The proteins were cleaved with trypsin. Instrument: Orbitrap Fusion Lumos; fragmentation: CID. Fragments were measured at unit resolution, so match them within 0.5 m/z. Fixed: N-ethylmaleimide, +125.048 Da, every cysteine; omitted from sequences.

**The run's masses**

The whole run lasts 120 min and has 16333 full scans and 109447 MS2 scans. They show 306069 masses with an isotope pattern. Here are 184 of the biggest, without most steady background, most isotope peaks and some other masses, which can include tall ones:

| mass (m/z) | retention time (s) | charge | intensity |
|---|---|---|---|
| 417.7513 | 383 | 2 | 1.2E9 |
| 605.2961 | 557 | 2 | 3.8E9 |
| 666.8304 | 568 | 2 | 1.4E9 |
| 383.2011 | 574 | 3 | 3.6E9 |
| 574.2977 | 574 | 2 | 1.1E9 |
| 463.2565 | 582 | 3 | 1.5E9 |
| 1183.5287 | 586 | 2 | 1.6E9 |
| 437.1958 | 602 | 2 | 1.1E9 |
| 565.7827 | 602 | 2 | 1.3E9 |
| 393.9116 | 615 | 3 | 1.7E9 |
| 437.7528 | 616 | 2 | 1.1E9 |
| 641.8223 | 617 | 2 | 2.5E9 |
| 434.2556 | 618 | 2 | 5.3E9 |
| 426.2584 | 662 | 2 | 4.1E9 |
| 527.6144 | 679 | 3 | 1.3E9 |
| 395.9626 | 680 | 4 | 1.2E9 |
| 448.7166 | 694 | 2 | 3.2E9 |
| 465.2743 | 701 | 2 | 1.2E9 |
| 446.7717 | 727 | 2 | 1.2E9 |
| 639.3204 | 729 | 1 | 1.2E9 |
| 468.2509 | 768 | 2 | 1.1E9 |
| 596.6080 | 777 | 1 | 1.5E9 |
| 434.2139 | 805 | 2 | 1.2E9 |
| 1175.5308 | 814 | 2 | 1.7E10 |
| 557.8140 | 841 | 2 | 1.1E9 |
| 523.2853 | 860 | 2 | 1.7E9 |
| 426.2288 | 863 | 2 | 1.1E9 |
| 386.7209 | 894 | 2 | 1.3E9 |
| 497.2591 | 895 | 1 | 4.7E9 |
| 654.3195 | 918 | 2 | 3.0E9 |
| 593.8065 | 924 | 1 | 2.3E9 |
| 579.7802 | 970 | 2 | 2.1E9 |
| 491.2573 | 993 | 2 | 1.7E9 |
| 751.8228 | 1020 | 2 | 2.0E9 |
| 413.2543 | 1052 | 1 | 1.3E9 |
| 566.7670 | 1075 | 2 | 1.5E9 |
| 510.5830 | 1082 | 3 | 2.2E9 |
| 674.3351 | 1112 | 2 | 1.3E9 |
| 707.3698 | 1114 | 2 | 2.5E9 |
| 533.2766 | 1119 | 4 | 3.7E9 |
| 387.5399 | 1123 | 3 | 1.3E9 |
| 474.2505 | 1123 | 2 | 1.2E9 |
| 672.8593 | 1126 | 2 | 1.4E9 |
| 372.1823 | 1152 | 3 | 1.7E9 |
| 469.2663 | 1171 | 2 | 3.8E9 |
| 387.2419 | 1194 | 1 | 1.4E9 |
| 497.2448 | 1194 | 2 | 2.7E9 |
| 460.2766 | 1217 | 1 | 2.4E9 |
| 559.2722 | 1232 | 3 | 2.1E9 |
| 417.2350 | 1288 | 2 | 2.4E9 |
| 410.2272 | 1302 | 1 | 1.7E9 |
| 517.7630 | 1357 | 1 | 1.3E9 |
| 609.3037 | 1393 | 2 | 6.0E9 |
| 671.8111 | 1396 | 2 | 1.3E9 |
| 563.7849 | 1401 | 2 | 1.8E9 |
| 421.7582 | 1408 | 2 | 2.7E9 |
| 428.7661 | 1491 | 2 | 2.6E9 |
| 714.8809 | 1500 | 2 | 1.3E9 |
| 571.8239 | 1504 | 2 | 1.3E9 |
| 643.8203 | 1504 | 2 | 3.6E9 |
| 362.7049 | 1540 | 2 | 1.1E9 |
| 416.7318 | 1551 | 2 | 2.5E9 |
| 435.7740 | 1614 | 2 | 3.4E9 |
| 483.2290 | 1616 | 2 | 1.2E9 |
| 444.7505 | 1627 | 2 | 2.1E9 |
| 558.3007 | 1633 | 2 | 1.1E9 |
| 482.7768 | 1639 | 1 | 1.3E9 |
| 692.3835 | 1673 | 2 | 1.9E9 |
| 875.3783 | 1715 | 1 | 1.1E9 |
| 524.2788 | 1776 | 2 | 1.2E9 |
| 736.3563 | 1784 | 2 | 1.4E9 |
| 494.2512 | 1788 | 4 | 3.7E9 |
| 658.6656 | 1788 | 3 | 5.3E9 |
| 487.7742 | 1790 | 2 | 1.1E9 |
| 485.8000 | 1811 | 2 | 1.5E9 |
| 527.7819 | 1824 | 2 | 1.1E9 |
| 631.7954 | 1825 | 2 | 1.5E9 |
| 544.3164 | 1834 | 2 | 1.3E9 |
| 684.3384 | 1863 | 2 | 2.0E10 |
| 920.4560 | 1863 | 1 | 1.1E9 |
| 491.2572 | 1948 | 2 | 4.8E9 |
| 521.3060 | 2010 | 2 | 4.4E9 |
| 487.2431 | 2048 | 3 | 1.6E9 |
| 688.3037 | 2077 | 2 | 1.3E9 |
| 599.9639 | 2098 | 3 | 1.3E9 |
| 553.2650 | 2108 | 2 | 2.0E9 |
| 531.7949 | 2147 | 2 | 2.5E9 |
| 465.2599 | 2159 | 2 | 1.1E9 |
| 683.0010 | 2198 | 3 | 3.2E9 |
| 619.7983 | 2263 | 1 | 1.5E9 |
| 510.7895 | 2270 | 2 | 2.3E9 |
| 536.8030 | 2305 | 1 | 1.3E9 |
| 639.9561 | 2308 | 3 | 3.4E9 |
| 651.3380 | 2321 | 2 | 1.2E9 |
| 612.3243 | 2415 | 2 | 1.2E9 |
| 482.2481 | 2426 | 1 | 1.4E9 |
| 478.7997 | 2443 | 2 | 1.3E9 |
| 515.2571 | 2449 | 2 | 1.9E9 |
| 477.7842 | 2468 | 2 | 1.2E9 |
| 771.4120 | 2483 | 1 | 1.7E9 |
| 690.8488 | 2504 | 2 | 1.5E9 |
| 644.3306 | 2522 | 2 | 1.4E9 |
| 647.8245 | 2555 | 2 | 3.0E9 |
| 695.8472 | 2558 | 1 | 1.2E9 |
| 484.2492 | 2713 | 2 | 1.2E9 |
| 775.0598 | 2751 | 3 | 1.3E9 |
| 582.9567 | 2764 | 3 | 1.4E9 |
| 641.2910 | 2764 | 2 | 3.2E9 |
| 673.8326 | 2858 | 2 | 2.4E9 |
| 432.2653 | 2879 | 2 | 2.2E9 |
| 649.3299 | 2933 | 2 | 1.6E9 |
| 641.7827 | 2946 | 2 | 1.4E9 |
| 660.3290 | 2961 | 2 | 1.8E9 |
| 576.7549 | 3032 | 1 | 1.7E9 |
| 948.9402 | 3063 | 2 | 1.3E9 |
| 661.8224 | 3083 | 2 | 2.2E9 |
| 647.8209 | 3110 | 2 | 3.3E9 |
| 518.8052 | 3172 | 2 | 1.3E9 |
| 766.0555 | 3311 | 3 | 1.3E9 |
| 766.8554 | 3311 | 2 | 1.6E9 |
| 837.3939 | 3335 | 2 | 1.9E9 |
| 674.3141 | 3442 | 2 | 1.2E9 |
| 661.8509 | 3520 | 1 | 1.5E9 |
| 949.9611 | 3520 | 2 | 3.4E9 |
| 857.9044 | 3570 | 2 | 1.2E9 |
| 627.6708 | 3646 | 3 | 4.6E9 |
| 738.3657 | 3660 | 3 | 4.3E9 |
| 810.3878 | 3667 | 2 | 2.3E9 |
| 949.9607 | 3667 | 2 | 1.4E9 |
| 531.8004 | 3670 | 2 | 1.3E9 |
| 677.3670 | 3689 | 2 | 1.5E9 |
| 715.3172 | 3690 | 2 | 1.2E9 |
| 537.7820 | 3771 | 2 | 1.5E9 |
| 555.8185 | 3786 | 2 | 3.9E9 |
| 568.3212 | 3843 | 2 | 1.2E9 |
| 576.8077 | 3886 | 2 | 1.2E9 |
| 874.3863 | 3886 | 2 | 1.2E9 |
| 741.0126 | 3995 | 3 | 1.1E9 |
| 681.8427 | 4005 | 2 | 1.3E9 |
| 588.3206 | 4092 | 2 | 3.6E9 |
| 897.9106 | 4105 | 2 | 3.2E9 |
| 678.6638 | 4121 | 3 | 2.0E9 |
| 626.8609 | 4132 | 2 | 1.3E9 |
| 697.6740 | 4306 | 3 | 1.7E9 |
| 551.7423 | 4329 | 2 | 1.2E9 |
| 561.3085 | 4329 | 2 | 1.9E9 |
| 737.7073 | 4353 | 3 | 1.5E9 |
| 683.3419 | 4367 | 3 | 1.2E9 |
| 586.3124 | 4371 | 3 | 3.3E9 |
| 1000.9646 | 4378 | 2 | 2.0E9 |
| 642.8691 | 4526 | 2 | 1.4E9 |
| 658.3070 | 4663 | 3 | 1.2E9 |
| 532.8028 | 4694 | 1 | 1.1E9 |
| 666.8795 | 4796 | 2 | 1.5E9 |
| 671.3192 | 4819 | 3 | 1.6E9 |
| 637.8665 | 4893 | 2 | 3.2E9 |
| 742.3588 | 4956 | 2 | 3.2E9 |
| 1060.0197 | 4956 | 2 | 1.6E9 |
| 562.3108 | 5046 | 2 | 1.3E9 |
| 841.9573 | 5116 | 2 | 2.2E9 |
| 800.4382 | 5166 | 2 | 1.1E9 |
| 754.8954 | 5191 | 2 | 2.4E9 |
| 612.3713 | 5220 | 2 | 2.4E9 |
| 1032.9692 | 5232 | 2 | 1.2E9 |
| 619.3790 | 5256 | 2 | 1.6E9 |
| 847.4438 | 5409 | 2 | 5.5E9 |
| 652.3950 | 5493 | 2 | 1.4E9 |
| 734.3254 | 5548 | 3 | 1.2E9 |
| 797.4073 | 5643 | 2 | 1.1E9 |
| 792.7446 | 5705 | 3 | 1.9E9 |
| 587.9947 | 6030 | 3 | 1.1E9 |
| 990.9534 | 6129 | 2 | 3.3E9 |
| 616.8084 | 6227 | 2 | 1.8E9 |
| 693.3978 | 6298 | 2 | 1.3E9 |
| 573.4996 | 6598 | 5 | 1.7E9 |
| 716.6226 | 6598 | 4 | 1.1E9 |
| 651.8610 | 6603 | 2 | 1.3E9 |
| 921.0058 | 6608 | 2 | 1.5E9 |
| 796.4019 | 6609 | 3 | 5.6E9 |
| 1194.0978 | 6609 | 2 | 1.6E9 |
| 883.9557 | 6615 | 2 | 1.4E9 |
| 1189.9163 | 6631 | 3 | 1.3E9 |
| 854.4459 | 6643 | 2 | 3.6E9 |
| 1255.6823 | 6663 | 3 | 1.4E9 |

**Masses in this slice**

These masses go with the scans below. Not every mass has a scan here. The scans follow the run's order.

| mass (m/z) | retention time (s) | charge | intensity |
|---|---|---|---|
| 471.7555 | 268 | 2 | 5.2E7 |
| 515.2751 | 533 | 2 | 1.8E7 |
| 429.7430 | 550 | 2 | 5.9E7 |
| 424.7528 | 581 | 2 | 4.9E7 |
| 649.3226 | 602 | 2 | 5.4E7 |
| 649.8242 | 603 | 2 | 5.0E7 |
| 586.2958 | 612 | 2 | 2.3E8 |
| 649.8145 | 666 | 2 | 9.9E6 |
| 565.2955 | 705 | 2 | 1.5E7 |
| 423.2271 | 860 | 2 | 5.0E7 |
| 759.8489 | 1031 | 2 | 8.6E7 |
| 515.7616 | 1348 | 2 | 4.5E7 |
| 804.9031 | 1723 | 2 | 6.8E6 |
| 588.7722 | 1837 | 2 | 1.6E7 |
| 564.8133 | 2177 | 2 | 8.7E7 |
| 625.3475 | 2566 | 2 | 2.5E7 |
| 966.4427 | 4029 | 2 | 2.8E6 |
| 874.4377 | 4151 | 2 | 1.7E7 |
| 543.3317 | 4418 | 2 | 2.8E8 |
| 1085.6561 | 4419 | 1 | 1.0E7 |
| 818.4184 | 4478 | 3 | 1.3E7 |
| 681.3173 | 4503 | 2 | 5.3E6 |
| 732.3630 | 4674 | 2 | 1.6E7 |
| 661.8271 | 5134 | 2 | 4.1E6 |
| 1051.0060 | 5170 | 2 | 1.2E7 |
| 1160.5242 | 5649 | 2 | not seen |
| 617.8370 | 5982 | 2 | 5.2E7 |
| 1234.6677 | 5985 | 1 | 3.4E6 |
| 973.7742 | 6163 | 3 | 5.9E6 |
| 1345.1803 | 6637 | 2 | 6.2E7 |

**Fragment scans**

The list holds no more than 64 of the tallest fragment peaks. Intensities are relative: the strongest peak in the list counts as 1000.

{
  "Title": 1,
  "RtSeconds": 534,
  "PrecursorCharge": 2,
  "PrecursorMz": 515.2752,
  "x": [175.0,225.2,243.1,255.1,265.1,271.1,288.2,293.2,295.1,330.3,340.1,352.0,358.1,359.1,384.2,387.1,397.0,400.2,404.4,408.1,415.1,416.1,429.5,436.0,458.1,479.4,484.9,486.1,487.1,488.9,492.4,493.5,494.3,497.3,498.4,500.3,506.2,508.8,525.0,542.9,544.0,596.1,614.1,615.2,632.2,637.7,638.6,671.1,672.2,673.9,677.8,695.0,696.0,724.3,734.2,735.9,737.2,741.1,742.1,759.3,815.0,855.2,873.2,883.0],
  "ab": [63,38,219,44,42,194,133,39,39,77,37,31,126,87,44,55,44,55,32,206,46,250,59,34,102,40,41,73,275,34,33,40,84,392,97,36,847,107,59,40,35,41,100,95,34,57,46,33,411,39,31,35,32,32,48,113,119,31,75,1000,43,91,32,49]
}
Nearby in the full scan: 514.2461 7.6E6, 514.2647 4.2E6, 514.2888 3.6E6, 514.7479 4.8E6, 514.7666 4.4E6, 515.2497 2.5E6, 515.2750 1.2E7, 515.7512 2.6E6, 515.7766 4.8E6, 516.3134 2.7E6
Likeliest peptide: GGGVSGQAGAIR
ID confidence: very high, 99%
Ion assignments:
y1: 175.0
y2: 288.2
y3: 359.1
y4: 416.1
y5: 487.1
y6: 615.2
y7: 672.2
y8: 759.3
y10(2+): 458.1
b5: 358.1
b6: 415.1
b8: 614.1
b9: 671.1
b11: 855.2
b6-18: 397.0
b8-18: 596.1
b10-18: 724.3
a6: 387.1
b4 or y2-17: 271.1
prec-18(2+): 506.2

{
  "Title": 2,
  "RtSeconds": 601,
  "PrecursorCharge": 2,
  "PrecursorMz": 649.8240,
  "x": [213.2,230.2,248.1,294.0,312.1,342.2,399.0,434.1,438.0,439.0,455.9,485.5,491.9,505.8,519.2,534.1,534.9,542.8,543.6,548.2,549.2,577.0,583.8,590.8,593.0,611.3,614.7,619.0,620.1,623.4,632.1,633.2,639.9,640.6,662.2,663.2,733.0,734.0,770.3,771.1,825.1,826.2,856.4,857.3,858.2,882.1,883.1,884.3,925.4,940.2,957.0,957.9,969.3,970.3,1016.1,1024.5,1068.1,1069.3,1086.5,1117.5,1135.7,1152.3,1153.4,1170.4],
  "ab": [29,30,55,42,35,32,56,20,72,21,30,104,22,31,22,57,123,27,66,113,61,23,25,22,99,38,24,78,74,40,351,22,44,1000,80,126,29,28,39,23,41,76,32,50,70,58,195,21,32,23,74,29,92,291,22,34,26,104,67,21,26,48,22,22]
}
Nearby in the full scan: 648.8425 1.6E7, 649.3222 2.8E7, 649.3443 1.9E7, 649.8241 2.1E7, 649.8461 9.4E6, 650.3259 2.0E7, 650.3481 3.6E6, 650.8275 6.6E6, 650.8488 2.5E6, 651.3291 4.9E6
Likeliest peptide: QTVSGYN(deam)GGSVTK
ID confidence: low, 50%
Other possibilities: QTVSGYNGGSVTK with an M+1 precursor [low, 40%]
Ion assignments (top candidate):
y2: 248.1
y4: 434.1
y6: 548.2
y7: 663.2
y8: 826.2
y9: 883.1
y10: 970.3
y10(2+): 485.5
y11: 1069.3
y11(2+): 534.9
y12: 1170.4
b3-17: 312.1
b4-17: 399.0
prec-18(2+): 640.6

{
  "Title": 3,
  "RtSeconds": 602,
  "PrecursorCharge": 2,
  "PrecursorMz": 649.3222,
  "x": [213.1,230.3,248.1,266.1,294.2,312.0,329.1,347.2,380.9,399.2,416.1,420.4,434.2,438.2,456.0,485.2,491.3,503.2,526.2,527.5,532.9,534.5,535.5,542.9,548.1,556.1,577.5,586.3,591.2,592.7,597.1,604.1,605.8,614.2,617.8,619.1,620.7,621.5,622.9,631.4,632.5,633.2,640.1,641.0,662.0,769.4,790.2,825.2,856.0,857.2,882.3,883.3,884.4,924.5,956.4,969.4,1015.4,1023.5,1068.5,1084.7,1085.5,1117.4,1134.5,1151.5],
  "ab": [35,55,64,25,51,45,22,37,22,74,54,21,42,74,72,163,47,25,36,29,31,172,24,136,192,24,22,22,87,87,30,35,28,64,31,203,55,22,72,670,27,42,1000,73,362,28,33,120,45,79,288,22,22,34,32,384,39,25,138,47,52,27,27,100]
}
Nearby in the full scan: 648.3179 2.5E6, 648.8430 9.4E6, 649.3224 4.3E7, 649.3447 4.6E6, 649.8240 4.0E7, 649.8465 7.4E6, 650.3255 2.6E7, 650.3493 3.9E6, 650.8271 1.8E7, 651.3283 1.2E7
Likeliest peptide: QTVSGYNGGSVTK
ID confidence: very high, 99%
Ion assignments:
y2: 248.1
y3: 347.2
y4: 434.2
y5: 491.3
y6: 548.1
y7: 662.0
y8: 825.2
y9: 882.3
y10: 969.4
y10(2+): 485.2
y11: 1068.5
y11(2+): 534.5
b2-17: 213.1
b3-17: 312.0
b4-17: 399.2
b5-17: 456.0
b6-17: 619.1
b8-17: 790.2
b12-17: 1134.5
b12 or y12-18: 1151.5
prec-18(2+): 640.1
y9+i: 883.3

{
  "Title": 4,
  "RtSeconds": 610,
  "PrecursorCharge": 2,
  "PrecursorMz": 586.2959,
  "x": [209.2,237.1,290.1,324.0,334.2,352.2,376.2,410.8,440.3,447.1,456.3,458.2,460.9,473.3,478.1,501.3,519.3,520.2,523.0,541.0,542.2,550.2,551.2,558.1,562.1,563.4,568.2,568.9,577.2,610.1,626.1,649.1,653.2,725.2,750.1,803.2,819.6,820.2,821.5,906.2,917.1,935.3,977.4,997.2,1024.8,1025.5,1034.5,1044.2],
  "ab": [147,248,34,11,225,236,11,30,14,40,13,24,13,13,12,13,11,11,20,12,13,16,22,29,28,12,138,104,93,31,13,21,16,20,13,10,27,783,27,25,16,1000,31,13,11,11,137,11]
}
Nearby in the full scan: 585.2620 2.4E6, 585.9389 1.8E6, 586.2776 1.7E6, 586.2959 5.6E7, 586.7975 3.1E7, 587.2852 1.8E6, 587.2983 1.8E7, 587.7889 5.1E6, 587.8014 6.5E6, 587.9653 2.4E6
Likeliest peptide: HVDPIYTGNR
ID confidence: very high, 99%
Ion assignments:
y4: 447.1
y5: 610.1
y7: 820.2
y7(2+): 410.8
y8: 935.3
y9: 1034.5
b2: 237.1
b3: 352.2
b5: 562.1
b3-18: 334.2
a2: 209.2
prec-18(2+): 577.2

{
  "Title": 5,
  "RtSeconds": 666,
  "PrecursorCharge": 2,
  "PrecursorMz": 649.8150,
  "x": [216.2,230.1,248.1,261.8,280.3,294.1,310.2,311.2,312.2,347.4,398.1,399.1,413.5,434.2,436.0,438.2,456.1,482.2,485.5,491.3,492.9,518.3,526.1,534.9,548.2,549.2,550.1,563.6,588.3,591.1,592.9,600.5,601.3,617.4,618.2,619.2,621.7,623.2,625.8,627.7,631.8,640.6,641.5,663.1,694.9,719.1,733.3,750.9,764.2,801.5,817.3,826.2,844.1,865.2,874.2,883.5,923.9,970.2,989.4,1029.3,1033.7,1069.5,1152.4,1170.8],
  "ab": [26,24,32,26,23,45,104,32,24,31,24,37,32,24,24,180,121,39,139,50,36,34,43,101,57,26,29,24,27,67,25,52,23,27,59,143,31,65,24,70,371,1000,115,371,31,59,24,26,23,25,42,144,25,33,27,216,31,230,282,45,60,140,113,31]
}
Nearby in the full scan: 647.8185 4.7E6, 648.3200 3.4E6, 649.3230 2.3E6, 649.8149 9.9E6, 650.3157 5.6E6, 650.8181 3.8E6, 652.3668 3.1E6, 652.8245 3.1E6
Relative to scan 3, the neutral mass is about 0.99 Da heavier. Shared peaks include scan 3's y2, y4, y5, y6 and y10(2+).
Likeliest peptide: QTVSGYN(deam)GGSVTK
ID confidence: very high, 98%
Ion assignments:
y2: 248.1
y4: 434.2
y5: 491.3
y6: 548.2
y7: 663.1
y8: 826.2
y9: 883.5
y10: 970.2
y10(2+): 485.5
y11: 1069.5
b12: 1152.4
b4-18: 398.1
b4-17: 399.1
b5-17: 456.1
b6-18: 618.2
b6-17: 619.2
b7-18: 733.3
prec-18(2+): 640.6
y6+i: 549.2

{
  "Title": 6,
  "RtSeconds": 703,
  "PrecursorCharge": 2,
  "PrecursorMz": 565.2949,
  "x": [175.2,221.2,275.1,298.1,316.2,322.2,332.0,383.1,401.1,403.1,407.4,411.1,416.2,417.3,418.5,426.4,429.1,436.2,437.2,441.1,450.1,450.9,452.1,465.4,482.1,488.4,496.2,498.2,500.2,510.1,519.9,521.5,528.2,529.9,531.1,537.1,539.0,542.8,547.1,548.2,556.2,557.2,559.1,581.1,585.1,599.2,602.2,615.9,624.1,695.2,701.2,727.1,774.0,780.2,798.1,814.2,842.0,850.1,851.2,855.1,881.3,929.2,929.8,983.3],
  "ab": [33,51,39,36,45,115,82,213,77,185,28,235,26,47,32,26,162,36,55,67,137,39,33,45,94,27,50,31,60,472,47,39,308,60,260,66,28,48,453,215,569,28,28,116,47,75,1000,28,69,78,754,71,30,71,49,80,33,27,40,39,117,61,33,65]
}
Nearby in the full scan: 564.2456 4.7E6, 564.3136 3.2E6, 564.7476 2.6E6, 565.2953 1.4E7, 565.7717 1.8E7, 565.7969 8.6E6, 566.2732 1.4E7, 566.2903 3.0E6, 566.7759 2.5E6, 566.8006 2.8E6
Likeliest peptide: EADIVAQAGQK
ID confidence: very high, 99%
Ion assignments:
y2: 275.1
y3: 332.0
y4: 403.1
y5: 531.1
y6: 602.2
y7: 701.2
b4: 429.1
b5: 528.2
b6: 599.2
b10: 983.3
y6-17: 585.1
b4-18: 411.1
b5-18: 510.1
b6-18: 581.1
b8-18: 780.2
a4: 401.1
prec-18(2+): 556.2

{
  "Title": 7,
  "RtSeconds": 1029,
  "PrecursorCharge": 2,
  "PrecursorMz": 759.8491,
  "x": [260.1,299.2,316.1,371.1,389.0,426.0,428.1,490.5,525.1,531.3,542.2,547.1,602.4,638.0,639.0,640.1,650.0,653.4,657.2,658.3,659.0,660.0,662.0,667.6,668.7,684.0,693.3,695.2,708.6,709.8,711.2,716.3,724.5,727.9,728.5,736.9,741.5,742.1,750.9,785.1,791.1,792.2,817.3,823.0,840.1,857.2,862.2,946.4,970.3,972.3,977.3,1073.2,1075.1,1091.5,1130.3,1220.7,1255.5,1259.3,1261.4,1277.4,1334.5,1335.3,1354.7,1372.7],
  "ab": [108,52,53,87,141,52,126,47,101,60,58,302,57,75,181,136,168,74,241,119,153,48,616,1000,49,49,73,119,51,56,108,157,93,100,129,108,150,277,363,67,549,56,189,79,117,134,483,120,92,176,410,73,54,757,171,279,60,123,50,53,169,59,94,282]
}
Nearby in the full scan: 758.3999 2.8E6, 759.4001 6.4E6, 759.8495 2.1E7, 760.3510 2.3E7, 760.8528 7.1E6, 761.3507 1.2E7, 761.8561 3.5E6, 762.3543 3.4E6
Likeliest peptide: ALNENDAEDGTEIK
ID confidence: very high, 99%
Ion assignments:
y2: 260.1
y3: 389.0
y5: 547.1
y6: 662.0
y7: 791.1
y8: 862.2
y9: 977.3
y10: 1091.5
y12: 1334.5
y12(2+): 667.6
y13(2+): 724.5
b3: 299.2
b4: 428.1
b5: 542.2
b6: 657.2
b8: 857.2
b9: 972.3
b11: 1130.3
b12: 1259.3
y3-18: 371.1
b5-17: 525.1
b6-18: 639.0
b7-17: 711.2
b8-17: 840.1
prec-18(2+): 750.9
b6+i: 658.3
y7+i: 792.2
y12+i: 1335.3

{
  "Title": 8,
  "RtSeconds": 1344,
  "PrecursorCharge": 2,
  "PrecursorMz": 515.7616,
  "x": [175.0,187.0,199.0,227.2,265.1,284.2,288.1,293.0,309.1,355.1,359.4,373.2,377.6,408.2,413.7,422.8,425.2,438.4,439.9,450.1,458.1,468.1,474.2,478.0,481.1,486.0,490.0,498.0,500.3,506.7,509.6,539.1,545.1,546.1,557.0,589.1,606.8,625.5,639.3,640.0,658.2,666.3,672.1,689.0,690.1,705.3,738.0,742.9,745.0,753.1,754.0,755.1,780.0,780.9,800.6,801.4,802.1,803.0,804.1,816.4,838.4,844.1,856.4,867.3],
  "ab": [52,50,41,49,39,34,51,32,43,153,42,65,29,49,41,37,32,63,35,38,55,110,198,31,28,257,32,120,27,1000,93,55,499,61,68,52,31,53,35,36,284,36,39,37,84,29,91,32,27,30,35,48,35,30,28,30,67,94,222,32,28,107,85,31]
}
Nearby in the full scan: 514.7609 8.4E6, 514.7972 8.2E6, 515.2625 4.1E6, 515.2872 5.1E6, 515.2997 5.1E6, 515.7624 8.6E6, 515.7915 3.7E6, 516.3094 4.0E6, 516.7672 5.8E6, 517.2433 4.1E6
Likeliest peptide: ADGEIADAIR
ID confidence: very high, 99%
Ion assignments:
y1: 175.0
y2: 288.1
y4: 474.2
y5: 545.1
y6: 658.2
y8: 844.1
b2: 187.0
b5: 486.0
b6: 557.0
b7: 672.1
b9: 856.4
b4-18: 355.1
b5-18: 468.1
b6-18: 539.1
prec-18(2+): 506.7
y5+i: 546.1

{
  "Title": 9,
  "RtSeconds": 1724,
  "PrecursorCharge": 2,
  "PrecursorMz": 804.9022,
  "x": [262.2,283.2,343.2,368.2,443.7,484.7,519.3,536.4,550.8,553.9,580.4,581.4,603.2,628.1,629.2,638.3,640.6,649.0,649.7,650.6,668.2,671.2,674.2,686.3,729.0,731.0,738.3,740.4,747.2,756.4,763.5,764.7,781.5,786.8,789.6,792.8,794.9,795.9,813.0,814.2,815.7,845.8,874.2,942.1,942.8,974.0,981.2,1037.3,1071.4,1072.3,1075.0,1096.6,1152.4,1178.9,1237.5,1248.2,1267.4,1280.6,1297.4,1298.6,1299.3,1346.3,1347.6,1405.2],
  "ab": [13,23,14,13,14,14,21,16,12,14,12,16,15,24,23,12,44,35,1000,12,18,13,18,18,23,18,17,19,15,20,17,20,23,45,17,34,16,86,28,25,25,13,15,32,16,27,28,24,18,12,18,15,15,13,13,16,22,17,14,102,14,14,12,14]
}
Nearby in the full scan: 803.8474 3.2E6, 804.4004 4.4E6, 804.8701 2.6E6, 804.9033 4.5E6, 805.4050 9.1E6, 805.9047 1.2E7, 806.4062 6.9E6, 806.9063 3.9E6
Likeliest peptide: FYPEEEGKPVGIDK with an M+1 precursor
ID confidence: very high, 99%
Ion assignments:
y6: 628.1
y8: 813.0
y9: 942.1
y12(2+): 649.7

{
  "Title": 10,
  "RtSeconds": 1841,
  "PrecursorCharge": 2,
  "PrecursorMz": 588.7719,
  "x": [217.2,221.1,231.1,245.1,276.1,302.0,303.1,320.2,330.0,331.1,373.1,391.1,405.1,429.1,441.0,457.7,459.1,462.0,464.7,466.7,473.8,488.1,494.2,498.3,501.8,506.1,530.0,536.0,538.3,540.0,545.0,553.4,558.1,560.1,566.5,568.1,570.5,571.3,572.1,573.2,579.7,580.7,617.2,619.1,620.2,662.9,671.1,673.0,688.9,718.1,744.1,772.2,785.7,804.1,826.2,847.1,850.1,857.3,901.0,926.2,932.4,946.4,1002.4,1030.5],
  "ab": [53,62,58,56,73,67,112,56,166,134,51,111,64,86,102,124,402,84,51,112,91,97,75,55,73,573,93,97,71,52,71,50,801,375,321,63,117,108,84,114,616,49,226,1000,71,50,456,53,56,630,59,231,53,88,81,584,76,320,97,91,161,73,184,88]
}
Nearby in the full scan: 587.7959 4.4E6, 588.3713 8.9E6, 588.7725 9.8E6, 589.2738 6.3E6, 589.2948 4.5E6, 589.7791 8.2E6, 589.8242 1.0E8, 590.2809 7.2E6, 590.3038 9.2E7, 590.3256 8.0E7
Likeliest peptide: DDVEVLDDTR
ID confidence: very high, 99%
Ion assignments:
y2: 276.1
y3: 391.1
y4: 506.1
y5: 619.1
y6: 718.1
y7: 847.1
y8: 946.4
y8(2+): 473.8
b3: 330.0
b4: 459.1
b5: 558.1
b6: 671.1
b9: 1002.4
y3-18: 373.1
y4-18: 488.1
b4-18: 441.0
a3: 302.0
prec-18(2+): 579.7
y5+i: 620.2

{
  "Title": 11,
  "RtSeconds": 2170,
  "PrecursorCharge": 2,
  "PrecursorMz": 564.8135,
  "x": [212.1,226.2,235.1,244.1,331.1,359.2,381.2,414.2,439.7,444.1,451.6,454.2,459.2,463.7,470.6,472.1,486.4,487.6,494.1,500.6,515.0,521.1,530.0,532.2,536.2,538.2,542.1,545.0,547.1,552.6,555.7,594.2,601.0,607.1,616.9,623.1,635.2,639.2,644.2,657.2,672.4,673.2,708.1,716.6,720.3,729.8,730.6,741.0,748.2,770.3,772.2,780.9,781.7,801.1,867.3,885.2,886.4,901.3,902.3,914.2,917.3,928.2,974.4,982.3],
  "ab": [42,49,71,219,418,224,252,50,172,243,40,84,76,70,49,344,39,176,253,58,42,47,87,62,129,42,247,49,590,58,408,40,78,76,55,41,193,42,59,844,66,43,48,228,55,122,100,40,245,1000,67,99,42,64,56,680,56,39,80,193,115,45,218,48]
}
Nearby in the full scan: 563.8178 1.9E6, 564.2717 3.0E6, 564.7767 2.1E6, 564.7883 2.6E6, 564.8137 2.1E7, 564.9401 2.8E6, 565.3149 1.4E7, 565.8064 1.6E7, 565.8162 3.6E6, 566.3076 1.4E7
Likeliest peptide: GPGFLYLHPK
ID confidence: very high, 99%
Ion assignments:
y2: 244.1
y3: 381.2
y4: 494.1
y5: 657.2
y6: 770.3
y7: 917.3
y7(2+): 459.2
y8: 974.4
y8(2+): 487.6
y9(2+): 536.2
b4: 359.2
b5: 472.1
b6: 635.2
b7: 748.2
b8: 885.2
b9: 982.3
y5-18: 639.2
b5-18: 454.2
b8-18: 867.3
a4: 331.1
a5: 444.1
prec-18(2+): 555.7
b8+i: 886.4

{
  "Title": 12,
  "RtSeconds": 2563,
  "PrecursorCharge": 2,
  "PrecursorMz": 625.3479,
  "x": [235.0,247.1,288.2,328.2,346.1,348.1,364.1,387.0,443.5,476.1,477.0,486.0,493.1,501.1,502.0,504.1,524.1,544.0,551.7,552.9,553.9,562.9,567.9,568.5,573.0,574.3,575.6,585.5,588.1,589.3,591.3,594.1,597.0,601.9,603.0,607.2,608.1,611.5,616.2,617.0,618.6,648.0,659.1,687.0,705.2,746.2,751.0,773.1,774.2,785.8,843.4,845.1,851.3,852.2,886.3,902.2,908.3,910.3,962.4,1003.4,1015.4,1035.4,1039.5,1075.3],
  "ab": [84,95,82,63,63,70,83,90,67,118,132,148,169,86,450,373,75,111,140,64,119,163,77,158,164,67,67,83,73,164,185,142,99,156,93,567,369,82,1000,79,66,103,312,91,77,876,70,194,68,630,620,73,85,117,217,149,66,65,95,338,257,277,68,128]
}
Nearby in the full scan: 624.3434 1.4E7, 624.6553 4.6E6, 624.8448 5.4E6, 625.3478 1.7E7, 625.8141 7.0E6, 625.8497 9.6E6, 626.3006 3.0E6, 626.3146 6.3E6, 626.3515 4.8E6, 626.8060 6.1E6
Likeliest peptide: VFTGVSGTNVIR
ID confidence: very high, 99%
Ion assignments:
y2: 288.2
y4: 501.1
y6: 659.1
y7: 746.2
y9: 902.2
y10: 1003.4
y10(2+): 502.0
b2: 247.1
b3: 348.1
b5: 504.1
b6: 591.3
b7: 648.0
b10: 962.4
b11: 1075.3
b5-18: 486.0
b6-18: 573.0
a5: 476.1
y3 or b4-18: 387.0
prec-18(2+): 616.2

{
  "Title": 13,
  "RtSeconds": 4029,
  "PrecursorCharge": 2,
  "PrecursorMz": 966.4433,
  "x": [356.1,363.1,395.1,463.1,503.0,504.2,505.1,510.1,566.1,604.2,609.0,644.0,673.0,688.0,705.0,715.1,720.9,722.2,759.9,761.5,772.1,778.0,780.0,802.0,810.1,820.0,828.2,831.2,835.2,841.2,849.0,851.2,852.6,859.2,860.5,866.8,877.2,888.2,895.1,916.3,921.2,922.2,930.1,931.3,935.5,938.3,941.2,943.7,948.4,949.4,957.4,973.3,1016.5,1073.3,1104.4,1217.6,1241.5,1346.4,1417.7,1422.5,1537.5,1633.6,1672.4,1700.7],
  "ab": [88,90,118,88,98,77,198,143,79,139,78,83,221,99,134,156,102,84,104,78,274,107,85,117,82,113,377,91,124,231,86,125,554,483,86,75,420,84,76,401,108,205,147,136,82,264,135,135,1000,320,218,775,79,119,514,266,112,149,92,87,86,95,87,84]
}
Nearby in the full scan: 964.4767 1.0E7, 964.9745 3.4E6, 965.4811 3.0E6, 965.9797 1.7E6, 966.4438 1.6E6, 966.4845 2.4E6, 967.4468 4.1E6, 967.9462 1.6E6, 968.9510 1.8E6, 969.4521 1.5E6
Likeliest peptide: AQVTDAELMGGSVYDYGR
ID confidence: very high, 99%
Ion assignments:
y3: 395.1
y4: 510.1
y5: 673.0
y6: 772.1
y7: 859.2
y8: 916.3
y9: 973.3
y10: 1104.4
y11: 1217.6
y11(2+): 609.0
y12: 1346.4
y13: 1417.7
y15: 1633.6
y16(2+): 866.8
b7: 715.1
b8: 828.2
b10: 1016.5
b11: 1073.3
b14: 1422.5
b15: 1537.5
b16: 1700.7
y7-18: 841.2
b8-18: 810.1
b9-18: 941.2
b13-18: 1241.5
prec-18(2+): 957.4

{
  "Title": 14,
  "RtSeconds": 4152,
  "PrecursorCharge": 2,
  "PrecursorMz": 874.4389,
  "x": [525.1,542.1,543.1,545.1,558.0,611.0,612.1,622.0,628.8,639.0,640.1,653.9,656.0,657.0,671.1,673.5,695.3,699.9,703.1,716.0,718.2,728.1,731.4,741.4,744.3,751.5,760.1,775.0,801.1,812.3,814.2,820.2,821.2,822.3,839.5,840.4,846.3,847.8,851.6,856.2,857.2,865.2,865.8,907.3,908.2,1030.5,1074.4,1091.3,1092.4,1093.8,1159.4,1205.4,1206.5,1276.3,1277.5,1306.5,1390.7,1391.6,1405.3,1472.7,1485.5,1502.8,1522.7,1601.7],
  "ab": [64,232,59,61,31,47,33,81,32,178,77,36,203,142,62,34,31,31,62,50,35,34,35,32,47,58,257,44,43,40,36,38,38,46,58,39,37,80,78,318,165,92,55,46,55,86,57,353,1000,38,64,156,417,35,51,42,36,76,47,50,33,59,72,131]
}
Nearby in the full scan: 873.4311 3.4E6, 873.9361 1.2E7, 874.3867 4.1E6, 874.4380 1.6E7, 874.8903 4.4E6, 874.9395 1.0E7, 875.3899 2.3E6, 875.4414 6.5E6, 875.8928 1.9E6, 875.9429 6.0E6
Likeliest peptide: DLQNANPSSFQDALVK with an M+1 precursor
ID confidence: high, 95%
Ion assignments:
y5: 545.1
y7: 820.2
y8: 907.3
y10: 1091.3
y11: 1205.4
y14(2+): 760.1
b5: 542.1
b6: 656.0
b5-17: 525.1
b8-18: 822.3
b6-17 or y12(2+): 639.0
b5+i: 543.1

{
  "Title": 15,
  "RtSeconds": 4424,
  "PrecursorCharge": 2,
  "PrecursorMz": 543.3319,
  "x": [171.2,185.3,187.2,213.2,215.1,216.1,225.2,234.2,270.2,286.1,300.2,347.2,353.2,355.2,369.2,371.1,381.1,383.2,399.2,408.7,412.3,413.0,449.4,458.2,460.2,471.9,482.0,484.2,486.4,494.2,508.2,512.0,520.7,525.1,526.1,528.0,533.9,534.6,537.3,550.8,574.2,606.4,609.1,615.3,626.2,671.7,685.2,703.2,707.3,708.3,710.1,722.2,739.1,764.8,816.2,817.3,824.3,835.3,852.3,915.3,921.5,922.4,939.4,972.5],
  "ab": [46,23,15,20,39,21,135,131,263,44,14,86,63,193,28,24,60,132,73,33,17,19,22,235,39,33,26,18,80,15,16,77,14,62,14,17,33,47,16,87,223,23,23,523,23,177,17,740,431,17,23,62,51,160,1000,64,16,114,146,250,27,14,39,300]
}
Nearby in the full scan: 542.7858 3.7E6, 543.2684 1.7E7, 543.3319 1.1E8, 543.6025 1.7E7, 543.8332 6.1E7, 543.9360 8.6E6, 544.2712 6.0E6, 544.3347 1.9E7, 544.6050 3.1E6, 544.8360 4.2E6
Likeliest peptide: IGVIENLLSK
ID confidence: very high, 99%
Ion assignments:
y2: 234.2
y3: 347.2
y4: 460.2
y5: 574.2
y6: 703.2
y7: 816.2
y7(2+): 408.7
y8: 915.3
y8(2+): 458.2
y9: 972.5
b3: 270.2
b4: 383.2
b5: 512.0
b6: 626.2
b7: 739.1
b8: 852.3
b9: 939.4
b6-17: 609.1
b7-17: 722.2
b8-17: 835.3
b9-18: 921.5
a4: 355.2
y7+i: 817.3

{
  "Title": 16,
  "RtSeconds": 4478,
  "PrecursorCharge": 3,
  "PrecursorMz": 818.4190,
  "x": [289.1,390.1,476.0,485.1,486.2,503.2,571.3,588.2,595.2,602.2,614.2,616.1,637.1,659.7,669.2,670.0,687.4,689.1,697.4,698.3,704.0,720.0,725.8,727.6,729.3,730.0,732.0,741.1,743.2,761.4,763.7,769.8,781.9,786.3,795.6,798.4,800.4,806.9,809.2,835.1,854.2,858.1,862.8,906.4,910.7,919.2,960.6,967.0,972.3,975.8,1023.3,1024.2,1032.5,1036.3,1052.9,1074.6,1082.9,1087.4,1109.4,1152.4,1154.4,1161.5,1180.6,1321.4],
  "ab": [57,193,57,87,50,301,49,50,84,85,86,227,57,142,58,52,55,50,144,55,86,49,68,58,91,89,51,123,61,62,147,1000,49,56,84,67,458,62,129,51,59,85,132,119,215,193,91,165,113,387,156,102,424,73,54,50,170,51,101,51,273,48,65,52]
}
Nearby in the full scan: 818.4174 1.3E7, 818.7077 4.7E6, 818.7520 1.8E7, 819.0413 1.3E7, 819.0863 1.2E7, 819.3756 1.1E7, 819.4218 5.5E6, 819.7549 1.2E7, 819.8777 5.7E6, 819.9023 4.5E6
Likeliest peptide: TRQNTPALSYGEYNELLLTNR
ID confidence: very high, 99%
Ion assignments:
y2: 289.1
y3: 390.1
y4: 503.2
y5: 616.1
y6: 729.3
y7: 858.1
y8: 972.3
y11: 1321.4
y13(2+): 786.3
b11(2+): 595.2
b12(2+): 659.7
b14(2+): 798.4
b15(2+): 862.8
b16(2+): 919.2
b17(2+): 975.8
b18(2+): 1032.5
b19(2+): 1082.9
b17-18(2+): 967.0
b9(2+) or y4-18: 485.1

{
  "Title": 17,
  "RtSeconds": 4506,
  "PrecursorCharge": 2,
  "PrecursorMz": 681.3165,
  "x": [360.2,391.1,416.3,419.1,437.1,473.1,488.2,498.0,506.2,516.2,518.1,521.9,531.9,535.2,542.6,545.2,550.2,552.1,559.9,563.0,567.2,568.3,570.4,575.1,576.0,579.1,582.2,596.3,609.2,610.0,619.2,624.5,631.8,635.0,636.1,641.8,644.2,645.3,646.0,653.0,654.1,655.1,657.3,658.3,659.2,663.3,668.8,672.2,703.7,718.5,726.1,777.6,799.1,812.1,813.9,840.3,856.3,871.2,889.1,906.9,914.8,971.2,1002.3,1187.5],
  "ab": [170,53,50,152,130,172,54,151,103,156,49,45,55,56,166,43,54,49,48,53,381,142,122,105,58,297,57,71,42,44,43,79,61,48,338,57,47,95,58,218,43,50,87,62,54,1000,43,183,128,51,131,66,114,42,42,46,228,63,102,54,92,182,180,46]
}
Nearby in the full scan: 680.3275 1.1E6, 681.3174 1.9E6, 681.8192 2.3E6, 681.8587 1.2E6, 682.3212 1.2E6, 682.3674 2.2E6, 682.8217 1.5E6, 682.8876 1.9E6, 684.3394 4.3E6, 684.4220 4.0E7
Likeliest peptide: GFWDGYYLGQR
ID confidence: very high, 99%
Ion assignments:
y3: 360.2
y4: 473.1
y5: 636.1
y6: 799.1
y7: 856.3
y8: 971.2
y9(2+): 579.1
y10(2+): 653.0
b3: 391.1
b4: 506.2
b5: 563.0
b6: 726.1
b7: 889.1
b8: 1002.3
b10: 1187.5
y5-17: 619.2
b7-18: 871.2
prec-18(2+): 672.2

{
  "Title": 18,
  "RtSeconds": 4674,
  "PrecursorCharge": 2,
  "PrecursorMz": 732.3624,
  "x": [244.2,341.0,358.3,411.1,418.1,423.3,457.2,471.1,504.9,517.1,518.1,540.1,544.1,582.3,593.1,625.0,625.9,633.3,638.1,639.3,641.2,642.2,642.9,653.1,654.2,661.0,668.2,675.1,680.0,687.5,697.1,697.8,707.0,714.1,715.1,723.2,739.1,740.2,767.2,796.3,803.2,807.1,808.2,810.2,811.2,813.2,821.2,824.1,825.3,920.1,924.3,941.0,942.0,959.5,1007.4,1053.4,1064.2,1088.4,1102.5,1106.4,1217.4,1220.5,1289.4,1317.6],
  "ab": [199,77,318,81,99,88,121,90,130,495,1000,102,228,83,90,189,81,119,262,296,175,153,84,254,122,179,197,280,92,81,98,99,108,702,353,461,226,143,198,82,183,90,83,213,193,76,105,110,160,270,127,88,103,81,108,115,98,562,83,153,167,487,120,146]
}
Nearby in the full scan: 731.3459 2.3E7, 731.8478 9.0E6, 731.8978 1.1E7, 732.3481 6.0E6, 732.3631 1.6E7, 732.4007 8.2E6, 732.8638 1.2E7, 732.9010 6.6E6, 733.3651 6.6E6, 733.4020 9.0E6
Likeliest peptide: DVFEAVQMSVNPK
ID confidence: very high, 99%
Ion assignments:
y2: 244.2
y3: 358.3
y4: 457.2
y6: 675.1
y7: 803.2
y10: 1102.5
b6: 661.0
b8: 920.1
b9: 1007.4
b10: 1106.4
b11: 1220.5
b12: 1317.6
y3-17: 341.0
b10-18: 1088.4
y5 or b5-18: 544.1
prec-18(2+): 723.2

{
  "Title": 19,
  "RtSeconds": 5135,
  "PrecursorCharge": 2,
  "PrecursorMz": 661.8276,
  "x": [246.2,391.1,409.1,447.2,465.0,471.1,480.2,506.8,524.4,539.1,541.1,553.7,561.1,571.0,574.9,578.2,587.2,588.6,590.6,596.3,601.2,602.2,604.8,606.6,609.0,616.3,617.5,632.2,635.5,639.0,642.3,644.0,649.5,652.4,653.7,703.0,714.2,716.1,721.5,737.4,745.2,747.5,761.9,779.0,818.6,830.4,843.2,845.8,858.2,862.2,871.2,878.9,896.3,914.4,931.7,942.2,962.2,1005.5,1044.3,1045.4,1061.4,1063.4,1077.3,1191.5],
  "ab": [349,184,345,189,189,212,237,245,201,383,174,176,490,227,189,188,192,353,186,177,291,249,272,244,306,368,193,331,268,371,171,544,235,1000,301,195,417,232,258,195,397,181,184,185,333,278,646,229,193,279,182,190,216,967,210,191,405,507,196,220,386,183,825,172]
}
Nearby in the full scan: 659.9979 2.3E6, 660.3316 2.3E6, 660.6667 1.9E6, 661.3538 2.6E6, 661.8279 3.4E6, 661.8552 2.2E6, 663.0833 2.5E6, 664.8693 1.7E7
Likeliest peptide: MNYAEICIIK
ID confidence: very high, 99%
Ion assignments:
y4: 601.2
y5: 714.2
y6: 843.2
y7: 914.4
y8: 1077.3
y8(2+): 539.1
y9: 1191.5
y9(2+): 596.3
b3: 409.1
b4: 480.2
b5: 609.0
b8: 1063.4
y7-18: 896.3
b3-18: 391.1
b8-18: 1045.4
prec-18(2+): 652.4

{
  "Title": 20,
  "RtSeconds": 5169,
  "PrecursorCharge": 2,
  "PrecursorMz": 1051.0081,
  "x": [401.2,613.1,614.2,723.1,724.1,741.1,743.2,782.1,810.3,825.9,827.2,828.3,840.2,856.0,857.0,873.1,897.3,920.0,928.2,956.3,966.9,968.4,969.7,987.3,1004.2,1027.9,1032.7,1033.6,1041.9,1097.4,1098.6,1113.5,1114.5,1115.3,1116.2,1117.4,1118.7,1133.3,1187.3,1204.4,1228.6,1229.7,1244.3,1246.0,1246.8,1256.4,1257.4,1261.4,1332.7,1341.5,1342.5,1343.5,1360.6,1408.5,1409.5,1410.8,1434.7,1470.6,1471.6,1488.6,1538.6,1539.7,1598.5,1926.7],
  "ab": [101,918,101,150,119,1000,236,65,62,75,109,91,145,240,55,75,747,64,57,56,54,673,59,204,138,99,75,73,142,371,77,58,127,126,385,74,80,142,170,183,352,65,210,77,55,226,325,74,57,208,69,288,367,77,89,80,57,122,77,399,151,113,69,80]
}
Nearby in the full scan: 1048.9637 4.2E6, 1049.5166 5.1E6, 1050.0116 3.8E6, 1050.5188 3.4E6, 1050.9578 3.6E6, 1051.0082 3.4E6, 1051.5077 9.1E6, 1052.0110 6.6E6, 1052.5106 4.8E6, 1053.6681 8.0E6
Likeliest peptide: QMNEQELMEAGVQPDLIR
ID confidence: very high, 99%
Ion assignments:
y3: 401.2
y5: 613.1
y6: 741.1
y7: 840.2
y8: 897.3
y9: 968.4
y10: 1097.4
y11: 1228.6
y12: 1341.5
y13: 1470.6
y14: 1598.5
b7: 873.1
b8: 1004.2
b9: 1133.3
b10: 1204.4
b11: 1261.4
b12: 1360.6
b13: 1488.6
b17: 1926.7
y6-18: 723.1
b6-17: 743.2
b9-17: 1116.2
b10-17: 1187.3
b11-17: 1244.3
b12-17: 1343.5
b8-17 or y17(2+): 987.3
prec-18(2+): 1041.9
y10+i: 1098.6
b9-17+i: 1117.4
y11+i: 1229.7
y13+i: 1471.6

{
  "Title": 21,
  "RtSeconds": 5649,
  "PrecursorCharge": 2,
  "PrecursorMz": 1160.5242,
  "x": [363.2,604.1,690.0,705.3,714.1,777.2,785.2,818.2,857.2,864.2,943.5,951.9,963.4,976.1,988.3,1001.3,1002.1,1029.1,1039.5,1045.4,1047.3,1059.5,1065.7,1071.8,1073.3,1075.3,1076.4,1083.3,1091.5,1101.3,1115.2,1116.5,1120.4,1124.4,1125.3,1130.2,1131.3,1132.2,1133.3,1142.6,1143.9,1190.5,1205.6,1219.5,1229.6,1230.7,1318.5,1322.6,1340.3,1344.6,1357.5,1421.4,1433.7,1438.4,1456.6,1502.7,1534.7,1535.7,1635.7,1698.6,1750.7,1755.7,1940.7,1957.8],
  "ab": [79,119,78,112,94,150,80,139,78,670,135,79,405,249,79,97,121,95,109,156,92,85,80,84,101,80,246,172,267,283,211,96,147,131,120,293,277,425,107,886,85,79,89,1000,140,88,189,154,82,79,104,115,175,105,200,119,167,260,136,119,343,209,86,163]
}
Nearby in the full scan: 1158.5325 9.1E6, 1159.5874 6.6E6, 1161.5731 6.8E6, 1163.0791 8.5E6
Likeliest peptide: SNESFGYNTDEIVSSDIVGMR
ID confidence: very high, 99%
Ion assignments:
y3: 363.2
y6: 690.0
y7: 777.2
y8: 864.2
y9: 963.4
y10: 1076.4
y11: 1205.6
y13: 1421.4
y14: 1535.7
y15: 1698.6
y16: 1755.7
y17(2+): 951.9
b7: 785.2
b10: 1115.2
b12: 1357.5
b13: 1456.6
b18: 1957.8
y10-17: 1059.5
b6-18: 604.1
b12-17: 1340.3
b13-18: 1438.4
b18-17: 1940.7

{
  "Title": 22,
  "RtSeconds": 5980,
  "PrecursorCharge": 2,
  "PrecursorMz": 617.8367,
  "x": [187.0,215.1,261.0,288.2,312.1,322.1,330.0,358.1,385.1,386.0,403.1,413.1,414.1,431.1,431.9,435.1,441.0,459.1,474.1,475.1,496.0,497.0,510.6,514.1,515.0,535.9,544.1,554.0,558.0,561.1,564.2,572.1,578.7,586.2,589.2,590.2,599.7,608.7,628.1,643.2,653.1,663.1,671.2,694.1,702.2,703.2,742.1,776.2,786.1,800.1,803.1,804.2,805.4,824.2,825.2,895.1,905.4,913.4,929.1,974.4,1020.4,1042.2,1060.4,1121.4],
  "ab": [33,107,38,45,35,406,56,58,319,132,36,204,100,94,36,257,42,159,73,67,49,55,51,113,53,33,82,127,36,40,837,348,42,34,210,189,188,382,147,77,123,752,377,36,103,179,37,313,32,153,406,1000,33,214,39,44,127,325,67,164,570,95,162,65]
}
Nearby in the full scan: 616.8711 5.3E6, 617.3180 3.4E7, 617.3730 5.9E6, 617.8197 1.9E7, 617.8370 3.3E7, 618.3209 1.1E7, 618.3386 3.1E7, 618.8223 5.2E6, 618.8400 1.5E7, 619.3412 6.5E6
Likeliest peptide: LTDELVELFR
ID confidence: very high, 99%
Ion assignments:
y2: 322.1
y3: 435.1
y4: 564.2
y5: 663.1
y6: 776.2
y7: 905.4
y8: 1020.4
y8(2+): 510.6
y9: 1121.4
y9(2+): 561.1
b2: 215.1
b3: 330.0
b4: 459.1
b5: 572.1
b6: 671.2
b7: 800.1
b8: 913.4
b9: 1060.4
b3-18: 312.1
b4-18: 441.0
b5-18: 554.0
a2: 187.0
a4: 431.1
a5: 544.1
a6: 643.2
prec-18(2+): 608.7

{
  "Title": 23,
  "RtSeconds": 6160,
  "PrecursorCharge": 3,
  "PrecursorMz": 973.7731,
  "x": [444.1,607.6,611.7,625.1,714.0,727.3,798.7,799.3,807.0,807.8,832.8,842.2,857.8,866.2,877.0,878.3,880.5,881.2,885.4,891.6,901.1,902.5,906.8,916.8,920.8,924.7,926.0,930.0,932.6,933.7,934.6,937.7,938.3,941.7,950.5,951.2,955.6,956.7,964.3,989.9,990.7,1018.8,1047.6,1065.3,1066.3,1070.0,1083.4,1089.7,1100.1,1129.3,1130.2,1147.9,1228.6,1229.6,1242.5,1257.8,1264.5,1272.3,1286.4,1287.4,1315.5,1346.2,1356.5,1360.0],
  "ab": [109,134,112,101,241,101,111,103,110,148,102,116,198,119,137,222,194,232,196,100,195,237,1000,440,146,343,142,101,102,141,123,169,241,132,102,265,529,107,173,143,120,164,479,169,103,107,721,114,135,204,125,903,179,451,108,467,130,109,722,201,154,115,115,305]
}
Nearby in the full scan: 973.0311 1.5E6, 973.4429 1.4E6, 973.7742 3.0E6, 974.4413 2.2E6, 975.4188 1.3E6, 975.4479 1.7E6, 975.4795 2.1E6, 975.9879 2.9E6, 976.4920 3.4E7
Likeliest peptide: EAFGGYEADFAFQCTGSPVAHANIYK with an M+1 precursor
ID confidence: very low, 35%
Other possibilities: EAFGGYEADFAFQ(deam)CTGSPVAHANIYK [very low, 30%]; EAFGGYEADFAFQCTGSPVAHAN(deam)IYK [very low, 10%]
Ion assignments (top candidate):
y14(2+): 807.8
y15(2+): 881.2
y16(2+): 916.8
y17(2+): 989.9
y18(2+): 1047.6
y19(2+): 1083.4
y20(2+): 1147.9
y23(2+): 1286.4
y24(2+): 1360.0
y24(3+): 906.8
b6: 625.1
y6-18: 727.3
b5-18: 444.1
y22(2+) or y12: 1257.8

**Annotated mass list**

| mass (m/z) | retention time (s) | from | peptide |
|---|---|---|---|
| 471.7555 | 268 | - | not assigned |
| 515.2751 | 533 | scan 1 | GGGVSGQAGAIR |
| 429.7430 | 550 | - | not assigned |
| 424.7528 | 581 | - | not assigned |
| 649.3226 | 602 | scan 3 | QTVSGYNGGSVTK |
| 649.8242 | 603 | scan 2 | QTVSGYN(deam)GGSVTK (uncertain) |
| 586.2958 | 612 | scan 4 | HVDPIYTGNR |
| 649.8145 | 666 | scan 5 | QTVSGYN(deam)GGSVTK |
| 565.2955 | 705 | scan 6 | EADIVAQAGQK |
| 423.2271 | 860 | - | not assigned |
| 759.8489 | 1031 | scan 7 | ALNENDAEDGTEIK |
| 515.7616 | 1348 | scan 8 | ADGEIADAIR |
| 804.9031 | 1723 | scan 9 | FYPEEEGKPVGIDK with an M+1 precursor |
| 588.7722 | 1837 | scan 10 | DDVEVLDDTR |
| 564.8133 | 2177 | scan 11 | GPGFLYLHPK |
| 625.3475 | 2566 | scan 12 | VFTGVSGTNVIR |
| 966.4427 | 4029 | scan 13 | AQVTDAELMGGSVYDYGR |
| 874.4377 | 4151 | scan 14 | DLQNANPSSFQDALVK with an M+1 precursor |
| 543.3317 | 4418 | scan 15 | IGVIENLLSK |
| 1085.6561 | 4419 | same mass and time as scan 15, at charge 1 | IGVIENLLSK |
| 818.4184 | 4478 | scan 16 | TRQNTPALSYGEYNELLLTNR |
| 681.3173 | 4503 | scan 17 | GFWDGYYLGQR |
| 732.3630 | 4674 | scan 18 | DVFEAVQMSVNPK |
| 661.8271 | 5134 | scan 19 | MNYAEICIIK |
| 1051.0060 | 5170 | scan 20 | QMNEQELMEAGVQPDLIR |
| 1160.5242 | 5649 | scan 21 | SNESFGYNTDEIVSSDIVGMR |
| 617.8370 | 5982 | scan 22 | LTDELVELFR |
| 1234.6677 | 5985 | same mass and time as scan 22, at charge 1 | LTDELVELFR |
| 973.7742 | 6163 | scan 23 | EAFGGYEADFAFQCTGSPVAHANIYK with an M+1 precursor (only a guess) |
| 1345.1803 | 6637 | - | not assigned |